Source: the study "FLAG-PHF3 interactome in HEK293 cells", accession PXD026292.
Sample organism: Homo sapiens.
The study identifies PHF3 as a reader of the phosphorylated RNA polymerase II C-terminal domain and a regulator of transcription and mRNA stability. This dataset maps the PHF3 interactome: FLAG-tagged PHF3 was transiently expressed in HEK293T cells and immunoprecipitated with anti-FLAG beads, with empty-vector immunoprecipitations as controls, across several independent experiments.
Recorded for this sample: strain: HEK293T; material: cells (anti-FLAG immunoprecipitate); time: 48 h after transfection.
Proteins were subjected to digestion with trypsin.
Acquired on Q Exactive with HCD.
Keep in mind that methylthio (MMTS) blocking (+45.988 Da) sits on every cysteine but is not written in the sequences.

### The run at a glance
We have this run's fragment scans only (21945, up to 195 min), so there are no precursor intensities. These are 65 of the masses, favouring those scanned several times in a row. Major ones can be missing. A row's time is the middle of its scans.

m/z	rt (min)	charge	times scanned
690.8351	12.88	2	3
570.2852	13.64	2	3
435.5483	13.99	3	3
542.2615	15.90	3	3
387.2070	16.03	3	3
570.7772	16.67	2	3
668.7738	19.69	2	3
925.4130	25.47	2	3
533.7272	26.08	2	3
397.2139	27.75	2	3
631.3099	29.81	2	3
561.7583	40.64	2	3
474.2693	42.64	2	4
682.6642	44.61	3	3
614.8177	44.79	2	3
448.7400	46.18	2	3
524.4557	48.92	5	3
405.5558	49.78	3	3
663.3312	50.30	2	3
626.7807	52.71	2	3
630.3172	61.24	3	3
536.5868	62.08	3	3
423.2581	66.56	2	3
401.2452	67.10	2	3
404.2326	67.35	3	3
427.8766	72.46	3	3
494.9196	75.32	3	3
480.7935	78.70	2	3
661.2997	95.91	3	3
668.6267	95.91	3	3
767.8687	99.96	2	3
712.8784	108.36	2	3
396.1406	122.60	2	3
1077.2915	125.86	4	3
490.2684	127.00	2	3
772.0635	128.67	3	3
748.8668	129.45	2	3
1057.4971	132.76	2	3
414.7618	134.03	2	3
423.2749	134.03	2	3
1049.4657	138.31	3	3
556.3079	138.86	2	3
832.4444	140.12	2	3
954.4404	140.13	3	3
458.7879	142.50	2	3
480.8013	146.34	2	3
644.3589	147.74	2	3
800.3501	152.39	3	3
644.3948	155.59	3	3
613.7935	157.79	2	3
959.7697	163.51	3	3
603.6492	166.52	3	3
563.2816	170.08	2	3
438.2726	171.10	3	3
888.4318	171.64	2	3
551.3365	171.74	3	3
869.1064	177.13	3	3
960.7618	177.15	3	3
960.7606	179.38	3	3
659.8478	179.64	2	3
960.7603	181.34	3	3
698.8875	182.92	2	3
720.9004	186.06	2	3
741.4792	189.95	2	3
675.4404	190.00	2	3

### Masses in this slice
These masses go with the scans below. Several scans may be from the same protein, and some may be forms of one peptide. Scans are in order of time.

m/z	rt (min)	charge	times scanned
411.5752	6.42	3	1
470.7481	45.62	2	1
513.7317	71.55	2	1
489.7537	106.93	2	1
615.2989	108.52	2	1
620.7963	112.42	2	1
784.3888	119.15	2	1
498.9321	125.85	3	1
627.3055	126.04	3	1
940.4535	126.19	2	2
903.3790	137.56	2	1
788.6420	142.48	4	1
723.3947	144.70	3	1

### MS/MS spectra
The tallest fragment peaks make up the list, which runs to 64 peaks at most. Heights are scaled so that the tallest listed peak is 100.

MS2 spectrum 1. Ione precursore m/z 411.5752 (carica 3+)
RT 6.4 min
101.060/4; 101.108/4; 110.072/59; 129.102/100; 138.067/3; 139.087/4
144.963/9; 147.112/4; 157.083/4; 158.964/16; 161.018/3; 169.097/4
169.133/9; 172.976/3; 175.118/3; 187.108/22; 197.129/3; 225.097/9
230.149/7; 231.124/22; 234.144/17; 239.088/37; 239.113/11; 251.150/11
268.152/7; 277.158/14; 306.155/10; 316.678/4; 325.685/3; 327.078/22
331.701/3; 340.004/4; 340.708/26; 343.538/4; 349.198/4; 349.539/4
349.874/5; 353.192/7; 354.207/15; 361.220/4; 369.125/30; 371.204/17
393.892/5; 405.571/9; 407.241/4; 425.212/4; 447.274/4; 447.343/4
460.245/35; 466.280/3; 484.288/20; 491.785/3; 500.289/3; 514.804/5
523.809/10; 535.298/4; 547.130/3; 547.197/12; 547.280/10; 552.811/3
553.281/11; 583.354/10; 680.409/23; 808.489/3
Ranking: no reliable match

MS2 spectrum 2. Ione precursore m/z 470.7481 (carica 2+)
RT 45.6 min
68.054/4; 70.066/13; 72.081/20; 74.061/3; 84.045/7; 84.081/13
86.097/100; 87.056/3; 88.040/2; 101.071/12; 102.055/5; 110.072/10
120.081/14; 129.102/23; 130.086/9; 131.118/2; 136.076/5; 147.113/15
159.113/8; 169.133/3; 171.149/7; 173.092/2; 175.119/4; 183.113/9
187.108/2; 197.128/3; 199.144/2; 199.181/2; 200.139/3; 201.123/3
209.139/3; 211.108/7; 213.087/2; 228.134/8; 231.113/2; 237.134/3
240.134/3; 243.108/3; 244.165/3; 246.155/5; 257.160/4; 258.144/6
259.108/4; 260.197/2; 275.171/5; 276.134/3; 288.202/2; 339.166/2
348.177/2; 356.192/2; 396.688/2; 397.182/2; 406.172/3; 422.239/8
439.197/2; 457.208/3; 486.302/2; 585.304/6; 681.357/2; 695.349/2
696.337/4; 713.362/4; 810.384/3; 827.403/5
Ranking:
#1 LNQYFQK | 99%
Fragment assignments:
147.11	y1
275.17	y2
422.24	y3
585.30	y4
713.36	y5
827.40	y6
228.13	b2
356.19	b3
129.10	y1-H2O
130.09	y1-NH3
257.16	y2-H2O
258.14	y2-NH3
696.34	y5-NH3
810.38	y6-NH3
211.11	b2-NH3
339.17	b3-NH3
200.14	a2
243.11	int. NQ
276.13	int. FQ
406.17	int. NQY
439.20	int. QYF
84.05	imm. Q-NH3
84.08	imm. K-NH3
86.10	imm. L/I
87.06	imm. N
101.07	imm. Q
120.08	imm. F
136.08	imm. Y

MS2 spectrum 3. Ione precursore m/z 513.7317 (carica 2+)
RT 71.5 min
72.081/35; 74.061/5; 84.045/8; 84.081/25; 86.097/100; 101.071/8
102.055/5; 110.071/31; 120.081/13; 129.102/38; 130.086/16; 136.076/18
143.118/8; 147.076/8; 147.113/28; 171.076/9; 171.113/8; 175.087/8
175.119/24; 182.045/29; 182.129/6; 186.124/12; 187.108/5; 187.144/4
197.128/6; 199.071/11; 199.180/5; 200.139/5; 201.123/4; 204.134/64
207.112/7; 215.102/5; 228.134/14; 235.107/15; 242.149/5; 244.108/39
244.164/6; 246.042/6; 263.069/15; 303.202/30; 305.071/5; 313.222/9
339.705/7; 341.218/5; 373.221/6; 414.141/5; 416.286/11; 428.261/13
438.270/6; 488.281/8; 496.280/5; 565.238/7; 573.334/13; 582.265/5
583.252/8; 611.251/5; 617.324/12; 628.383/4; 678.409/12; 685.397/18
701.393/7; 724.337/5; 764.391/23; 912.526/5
Ranking:
#1 DM[+15.9949]FEEALR | 99%
Fragment assignments:
175.12	y1
488.28	y4
617.32	y5
764.39	y6
263.07	b2
199.07	b2-CH4SO
84.05	imm. E-H2O
86.10	imm. L/I
102.06	imm. E
120.08	imm. F

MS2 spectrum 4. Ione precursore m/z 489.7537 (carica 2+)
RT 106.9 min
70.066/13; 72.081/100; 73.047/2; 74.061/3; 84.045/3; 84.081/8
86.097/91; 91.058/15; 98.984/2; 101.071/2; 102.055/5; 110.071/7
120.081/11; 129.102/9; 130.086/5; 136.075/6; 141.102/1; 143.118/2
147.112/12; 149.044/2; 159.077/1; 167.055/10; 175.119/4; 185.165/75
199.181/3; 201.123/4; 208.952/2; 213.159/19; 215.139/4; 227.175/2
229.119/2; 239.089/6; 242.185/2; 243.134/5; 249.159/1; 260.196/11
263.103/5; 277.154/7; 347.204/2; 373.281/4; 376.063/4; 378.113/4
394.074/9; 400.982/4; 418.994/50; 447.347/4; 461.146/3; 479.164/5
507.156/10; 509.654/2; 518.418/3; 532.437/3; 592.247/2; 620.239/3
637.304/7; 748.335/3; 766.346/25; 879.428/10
Ranking:
#1 VLECDIIK | 99%
Fragment assignments:
147.11	y1
260.20	y2
373.28	y3
637.30	y5
766.35	y6
879.43	y7
213.16	b2
129.10	y1-H2O
130.09	y1-NH3
242.19	y2-H2O
748.34	y6-H2O
185.17	a2
199.18	int. II-CO
201.12	int. DI-CO
215.14	int. LE-CO
227.18	int. II
229.12	int. DI
243.13	int. LE
376.06	int. ECD-H2O
378.11	int. CDI
394.07	int. ECD
507.16	int. LECD
72.08	imm. V
84.05	imm. E-H2O
84.08	imm. K-NH3
86.10	imm. L/I
102.06	imm. E

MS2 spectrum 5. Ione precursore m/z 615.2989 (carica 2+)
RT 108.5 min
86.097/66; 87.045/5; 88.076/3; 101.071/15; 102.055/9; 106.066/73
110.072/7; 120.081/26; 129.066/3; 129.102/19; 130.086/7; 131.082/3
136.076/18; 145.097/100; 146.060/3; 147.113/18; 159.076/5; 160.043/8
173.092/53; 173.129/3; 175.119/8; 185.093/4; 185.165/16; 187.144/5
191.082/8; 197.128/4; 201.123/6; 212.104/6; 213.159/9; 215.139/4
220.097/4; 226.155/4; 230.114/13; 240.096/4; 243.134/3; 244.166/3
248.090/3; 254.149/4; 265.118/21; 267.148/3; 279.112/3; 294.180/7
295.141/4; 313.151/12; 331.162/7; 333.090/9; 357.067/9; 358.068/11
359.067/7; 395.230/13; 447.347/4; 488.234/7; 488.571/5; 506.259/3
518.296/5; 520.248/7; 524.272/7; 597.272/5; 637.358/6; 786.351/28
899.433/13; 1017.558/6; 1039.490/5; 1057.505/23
Ranking:
#1 TAGTICLETFK | 99%
Fragment assignments:
147.11	y1
294.18	y2
395.23	y3
524.27	y4
637.36	y5
786.35	y6
899.43	y7
1057.51	y9
173.09	b2
230.11	b3
331.16	b4
129.10	y1-H2O
130.09	y1-NH3
506.26	y4-H2O
1039.49	y9-H2O
520.25	y9-H2O++
212.10	b3-H2O
313.15	b4-H2O
145.10	a2
101.07	int. AG-CO
129.07	int. AG
131.08	int. GT-CO
159.08	int. GT
187.14	int. TI-CO
197.13	int. TI-H2O
215.14	int. TI
243.13	int. LE
86.10	imm. L/I
102.06	imm. E
120.08	imm. F

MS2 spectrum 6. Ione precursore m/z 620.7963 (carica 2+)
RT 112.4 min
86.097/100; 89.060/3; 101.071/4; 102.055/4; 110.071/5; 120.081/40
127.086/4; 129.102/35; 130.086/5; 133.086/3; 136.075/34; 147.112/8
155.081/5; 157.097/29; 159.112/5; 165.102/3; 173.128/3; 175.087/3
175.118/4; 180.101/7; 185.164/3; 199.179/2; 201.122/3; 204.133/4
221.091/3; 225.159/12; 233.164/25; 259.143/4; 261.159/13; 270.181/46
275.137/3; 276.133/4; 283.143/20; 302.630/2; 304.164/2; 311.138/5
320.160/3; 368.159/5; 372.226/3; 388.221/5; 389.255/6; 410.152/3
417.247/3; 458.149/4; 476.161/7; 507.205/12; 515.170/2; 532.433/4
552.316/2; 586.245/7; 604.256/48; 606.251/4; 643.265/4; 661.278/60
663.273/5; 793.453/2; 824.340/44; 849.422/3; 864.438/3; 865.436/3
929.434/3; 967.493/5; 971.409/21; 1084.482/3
Ranking:
#1 GVLFYGPPGCGK | 99%
Fragment assignments:
147.11	y1
204.13	y2
410.15	y4
507.21	y5
604.26	y6
302.63	y6++
661.28	y7
824.34	y8
971.41	y9
1084.48	y10
157.10	b2
270.18	b3
417.25	b4
130.09	y1-NH3
129.10	a2
389.26	a4
127.09	int. GP-CO
155.08	int. GP
221.09	int. YG
233.16	int. LF-CO
261.16	int. LF
283.14	int. FY-CO
311.14	int. FY
368.16	int. FYG
458.15	int. PPGCG
86.10	imm. L/I
120.08	imm. F
136.08	imm. Y

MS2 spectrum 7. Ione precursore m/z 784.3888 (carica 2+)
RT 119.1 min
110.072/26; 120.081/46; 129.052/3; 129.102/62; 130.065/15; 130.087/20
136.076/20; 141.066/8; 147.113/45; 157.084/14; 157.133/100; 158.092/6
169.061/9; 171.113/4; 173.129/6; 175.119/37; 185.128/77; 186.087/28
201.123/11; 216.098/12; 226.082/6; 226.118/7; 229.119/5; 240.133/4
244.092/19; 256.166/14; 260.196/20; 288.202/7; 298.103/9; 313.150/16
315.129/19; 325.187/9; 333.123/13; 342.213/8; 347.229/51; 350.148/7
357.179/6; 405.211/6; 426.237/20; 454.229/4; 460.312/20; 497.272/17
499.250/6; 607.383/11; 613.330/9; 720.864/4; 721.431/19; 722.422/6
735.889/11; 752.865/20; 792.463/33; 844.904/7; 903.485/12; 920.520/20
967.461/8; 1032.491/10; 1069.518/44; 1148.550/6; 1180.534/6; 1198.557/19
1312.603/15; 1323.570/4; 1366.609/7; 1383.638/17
Ranking:
#1 AIANECQANFISIK | 90%
Fragment assignments:
147.11	y1
260.20	y2
347.23	y3
460.31	y4
607.38	y5
721.43	y6
792.46	y7
920.52	y8
1069.52	y9
1198.56	y10
1312.60	y11
1383.64	y12
185.13	b2
256.17	b3
499.25	b5
129.10	y1-H2O
130.09	y1-NH3
903.49	y8-NH3
1366.61	y12-NH3
157.13	a2
158.09	int. AN-CO
173.13	int. IS-CO
186.09	int. AN
201.12	int. IS
216.10	int. NE-CO
226.08	int. NE-H2O
244.09	int. NE
315.13	int. ANE
120.08	imm. F

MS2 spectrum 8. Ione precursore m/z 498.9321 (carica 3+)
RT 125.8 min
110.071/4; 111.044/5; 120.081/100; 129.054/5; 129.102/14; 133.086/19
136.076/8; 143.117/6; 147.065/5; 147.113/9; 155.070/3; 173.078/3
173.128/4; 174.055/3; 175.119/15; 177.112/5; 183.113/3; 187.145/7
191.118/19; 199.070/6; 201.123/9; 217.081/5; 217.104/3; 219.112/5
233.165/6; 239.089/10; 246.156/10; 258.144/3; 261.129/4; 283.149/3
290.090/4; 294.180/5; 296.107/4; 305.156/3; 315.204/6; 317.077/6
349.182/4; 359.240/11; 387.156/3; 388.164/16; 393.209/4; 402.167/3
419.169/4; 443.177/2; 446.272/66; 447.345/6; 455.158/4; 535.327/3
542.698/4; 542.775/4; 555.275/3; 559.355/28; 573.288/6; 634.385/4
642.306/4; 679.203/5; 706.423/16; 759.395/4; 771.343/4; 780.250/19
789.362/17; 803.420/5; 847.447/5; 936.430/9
Ranking:
#1 KEDSISEFLSLAR | 99%
Fragment assignments:
175.12	y1
246.16	y2
359.24	y3
446.27	y4
559.36	y5
706.42	y6
258.14	b2
573.29	b5
789.36	b7
936.43	b8
443.18	b4-NH3
555.28	b5-H2O
642.31	b6-H2O
173.13	int. SI-CO
183.11	int. SI-H2O
199.07	int. SE-H2O
201.12	int. SI
217.08	int. SE
120.08	imm. F

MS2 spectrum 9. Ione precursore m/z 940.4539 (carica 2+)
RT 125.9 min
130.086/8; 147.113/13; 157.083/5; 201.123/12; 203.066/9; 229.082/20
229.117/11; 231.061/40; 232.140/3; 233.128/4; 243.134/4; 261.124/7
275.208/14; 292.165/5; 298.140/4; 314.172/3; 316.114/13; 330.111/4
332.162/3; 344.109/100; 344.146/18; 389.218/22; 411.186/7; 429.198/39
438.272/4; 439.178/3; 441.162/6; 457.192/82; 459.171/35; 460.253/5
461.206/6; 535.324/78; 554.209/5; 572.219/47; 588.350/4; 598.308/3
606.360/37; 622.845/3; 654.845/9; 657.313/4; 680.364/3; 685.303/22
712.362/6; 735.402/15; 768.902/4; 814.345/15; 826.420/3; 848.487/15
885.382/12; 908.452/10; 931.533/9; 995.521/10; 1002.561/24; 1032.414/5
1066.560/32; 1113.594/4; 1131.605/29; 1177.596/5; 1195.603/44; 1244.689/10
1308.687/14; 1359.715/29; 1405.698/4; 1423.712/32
Ranking:
#1 [+42.0106]-ADDIDIEAM[+15.9949]LEAPYKK | 99%
Fragment assignments:
147.11	y1
275.21	y2
438.27	y3
535.32	y4
606.36	y5
735.40	y6
848.49	y7
995.52	y8
1066.56	y9
1195.60	y10
598.31	y10++
1308.69	y11
654.85	y11++
1423.71	y12
712.36	y12++
768.90	y13++
826.42	y14++
229.08	b2
344.11	b3
457.19	b4
572.22	b5
685.30	b6
814.35	b7
885.38	b8
1032.41	b9
130.09	y1-NH3
1002.56	y9-CH4SO
1131.61	y10-CH4SO
1177.60	y10-H2O
1244.69	y11-CH4SO
622.85	y11-CH4SO++
1359.72	y12-CH4SO
1405.70	y12-H2O
680.36	y12-CH4SO++
439.18	b4-H2O
554.21	b5-H2O
316.11	a3
429.20	a4
657.31	a6
908.45	p-CH4SO++
201.12	int. DI-CO
203.07	int. DD-CO
229.12	int. DI
231.06	int. DD
233.13	int. PY-CO
243.13	int. IE
261.12	int. PY
292.17	int. YK
298.14	int. EAP
314.17	int. IEA
332.16	int. AM[+15.9949]L
344.15	int. DDI
389.22	int. PYK
459.17	int. DDID
460.25	int. APYK
461.21	int. IEAM[+15.9949]

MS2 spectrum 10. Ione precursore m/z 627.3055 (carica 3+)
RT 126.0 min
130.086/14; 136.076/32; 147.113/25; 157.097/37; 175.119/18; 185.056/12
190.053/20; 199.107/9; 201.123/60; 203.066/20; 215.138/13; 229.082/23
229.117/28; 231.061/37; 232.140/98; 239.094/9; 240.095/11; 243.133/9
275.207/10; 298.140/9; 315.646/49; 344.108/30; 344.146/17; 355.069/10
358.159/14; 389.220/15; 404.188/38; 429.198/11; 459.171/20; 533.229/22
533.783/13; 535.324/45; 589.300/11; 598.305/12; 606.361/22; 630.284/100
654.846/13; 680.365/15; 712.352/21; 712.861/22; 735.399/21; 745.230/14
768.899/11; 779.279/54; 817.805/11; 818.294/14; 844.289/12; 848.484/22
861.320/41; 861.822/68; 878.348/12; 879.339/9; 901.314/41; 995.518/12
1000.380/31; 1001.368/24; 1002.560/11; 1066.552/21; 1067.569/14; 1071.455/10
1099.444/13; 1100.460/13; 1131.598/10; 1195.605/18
The same neutral mass as scan 9, in a different charge state and at about the same time. Shared peaks include scan 9's y7, y8, y9, y10, y10++, y11++, y12++ and y13++.
Ranking:
#1 [+42.0106]-ADDIDIEAM[+15.9949]LEAPYKK | 99%
Fragment assignments:
147.11	y1
275.21	y2
535.32	y4
606.36	y5
735.40	y6
848.48	y7
995.52	y8
1066.55	y9
533.78	y9++
1195.61	y10
598.31	y10++
654.85	y11++
712.35	y12++
768.90	y13++
229.08	b2
344.11	b3
130.09	y1-NH3
1002.56	y9-CH4SO
1131.60	y10-CH4SO
589.30	y10-H2O++
298.14	int. EAP
344.15	int. DDI
358.16	int. DIE
389.22	int. PYK
429.20	int. DIEA
459.17	int. DDID
136.08	imm. Y

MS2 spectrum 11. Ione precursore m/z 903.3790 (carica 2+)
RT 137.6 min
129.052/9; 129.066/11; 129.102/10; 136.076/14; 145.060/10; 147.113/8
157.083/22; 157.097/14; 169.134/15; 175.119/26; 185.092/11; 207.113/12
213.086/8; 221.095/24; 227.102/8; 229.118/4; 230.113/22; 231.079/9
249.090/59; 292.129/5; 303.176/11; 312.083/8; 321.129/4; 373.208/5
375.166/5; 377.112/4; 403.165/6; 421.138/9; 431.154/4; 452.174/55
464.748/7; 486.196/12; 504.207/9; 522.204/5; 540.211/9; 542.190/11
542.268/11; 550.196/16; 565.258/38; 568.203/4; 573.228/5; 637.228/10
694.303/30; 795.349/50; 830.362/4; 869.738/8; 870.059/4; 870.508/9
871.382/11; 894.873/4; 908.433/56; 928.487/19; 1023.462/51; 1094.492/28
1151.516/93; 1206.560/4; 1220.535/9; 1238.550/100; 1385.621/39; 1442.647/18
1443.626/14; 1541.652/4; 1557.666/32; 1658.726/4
Ranking:
#1 M[+15.9949]TN[+0.9840]GFSGADLTEICQR | 90%
Fragment assignments:
175.12	y1
303.18	y2
452.17	y3
565.26	y4
694.30	y5
795.35	y6
908.43	y7
1023.46	y8
1094.49	y9
1151.52	y10
1238.55	y11
1385.62	y12
1442.65	y13
1557.67	y14
1658.73	y15
249.09	b2
421.14	b4
568.20	b5
1220.54	y11-H2O
185.09	b2-CH4SO
231.08	b2-H2O
504.21	b5-CH4SO
550.20	b5-H2O
637.23	b6-H2O
221.10	a2
540.21	a5
871.38	p-CH4SO++
894.87	p-NH3++
129.07	int. GA
145.06	int. SG
229.12	int. DL
292.13	int. GFS

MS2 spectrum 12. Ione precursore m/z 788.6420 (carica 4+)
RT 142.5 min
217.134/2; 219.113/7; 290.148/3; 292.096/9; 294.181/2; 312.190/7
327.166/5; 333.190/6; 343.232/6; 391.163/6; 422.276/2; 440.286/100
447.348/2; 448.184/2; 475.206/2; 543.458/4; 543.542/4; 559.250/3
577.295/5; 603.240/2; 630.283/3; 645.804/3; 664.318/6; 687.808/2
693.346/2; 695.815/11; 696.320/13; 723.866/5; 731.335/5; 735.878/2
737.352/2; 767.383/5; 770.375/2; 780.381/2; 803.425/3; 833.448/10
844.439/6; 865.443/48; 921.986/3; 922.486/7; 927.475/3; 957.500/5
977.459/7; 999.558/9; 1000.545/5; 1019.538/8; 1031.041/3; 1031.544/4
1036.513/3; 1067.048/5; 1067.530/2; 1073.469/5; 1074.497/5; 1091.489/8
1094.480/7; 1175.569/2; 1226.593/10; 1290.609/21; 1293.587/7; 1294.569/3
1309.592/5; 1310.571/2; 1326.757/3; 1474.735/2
Ranking:
#1 GSM[+15.9949]VGPFQEAAFALPVSGM[+15.9949]DKPVFTDPPVK | 90%
Fragment assignments:
343.23	y3
440.29	y4
803.43	y7
999.56	y9
723.87	y13++
767.38	y14++
865.44	y16++
577.30	y16+++
921.99	y17++
957.50	y18++
1031.04	y19++
292.10	b3
391.16	b4
448.18	b5
1091.49	b11
1309.59	b13
422.28	y4-H2O
833.45	y16-CH4SO++
327.17	b4-CH4SO
1073.47	b11-H2O
1290.61	b25-NH3++
219.11	int. AF
290.15	int. AAF
294.18	int. PPV
603.24	int. PVSGM[+15.9949]D
1031.54	y19++ 13C

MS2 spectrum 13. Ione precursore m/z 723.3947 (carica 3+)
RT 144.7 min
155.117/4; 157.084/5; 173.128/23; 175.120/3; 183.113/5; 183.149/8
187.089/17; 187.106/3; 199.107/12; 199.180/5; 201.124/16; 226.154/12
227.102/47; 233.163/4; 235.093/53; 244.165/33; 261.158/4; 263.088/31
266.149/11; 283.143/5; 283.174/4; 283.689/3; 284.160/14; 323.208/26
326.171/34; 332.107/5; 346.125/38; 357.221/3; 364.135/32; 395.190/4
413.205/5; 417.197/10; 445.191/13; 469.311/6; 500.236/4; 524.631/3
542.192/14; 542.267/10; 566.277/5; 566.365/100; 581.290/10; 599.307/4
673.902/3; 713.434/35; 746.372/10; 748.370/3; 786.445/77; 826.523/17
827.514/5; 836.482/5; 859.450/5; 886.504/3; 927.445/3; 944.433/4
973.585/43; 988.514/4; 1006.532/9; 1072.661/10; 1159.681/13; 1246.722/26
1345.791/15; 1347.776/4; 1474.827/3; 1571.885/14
Ranking:
#1 CPVPELLGGPSVFIFPPKPK | 90%
Fragment assignments:
244.17	y2
469.31	y4
566.37	y5
283.69	y5++
713.43	y6
357.22	y6++
826.52	y7
973.59	y8
1072.66	y9
1159.68	y10
346.13	b3
226.15	y2-H2O
266.15	int. PSV-H2O
284.16	int. PSV
323.21	int. PPK
326.17	int. VPE

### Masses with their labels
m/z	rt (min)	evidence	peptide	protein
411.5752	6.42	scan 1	not assigned	-
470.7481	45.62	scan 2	LNQYFQK	DHX9
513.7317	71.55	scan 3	DM[+15.9949]FEEALR	MCM4
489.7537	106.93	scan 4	VLECDIIK	RBM4B (or a close relative)
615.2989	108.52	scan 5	TAGTICLETFK	GSPT2 (or a close relative)
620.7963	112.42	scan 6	GVLFYGPPGCGK	VCP
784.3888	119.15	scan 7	AIANECQANFISIK	VCP
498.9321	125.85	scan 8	KEDSISEFLSLAR	GPATCH1
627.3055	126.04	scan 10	[+42.0106]-ADDIDIEAM[+15.9949]LEAPYKK	RBM39
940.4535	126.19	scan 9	[+42.0106]-ADDIDIEAM[+15.9949]LEAPYKK	RBM39
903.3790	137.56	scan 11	M[+15.9949]TN[+0.9840]GFSGADLTEICQR	VCP
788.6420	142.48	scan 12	GSM[+15.9949]VGPFQEAAFALPVSGM[+15.9949]DKPVFTDPPVK	PIN4
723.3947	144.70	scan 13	CPVPELLGGPSVFIFPPKPK	-

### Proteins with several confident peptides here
- Scans 6, 7 and 11: 3 peptides of Transitional endoplasmic reticulum ATPase (VCP, P55072). These scans cover residues 513-524, 530-543 and 678-693 of its 806 residues.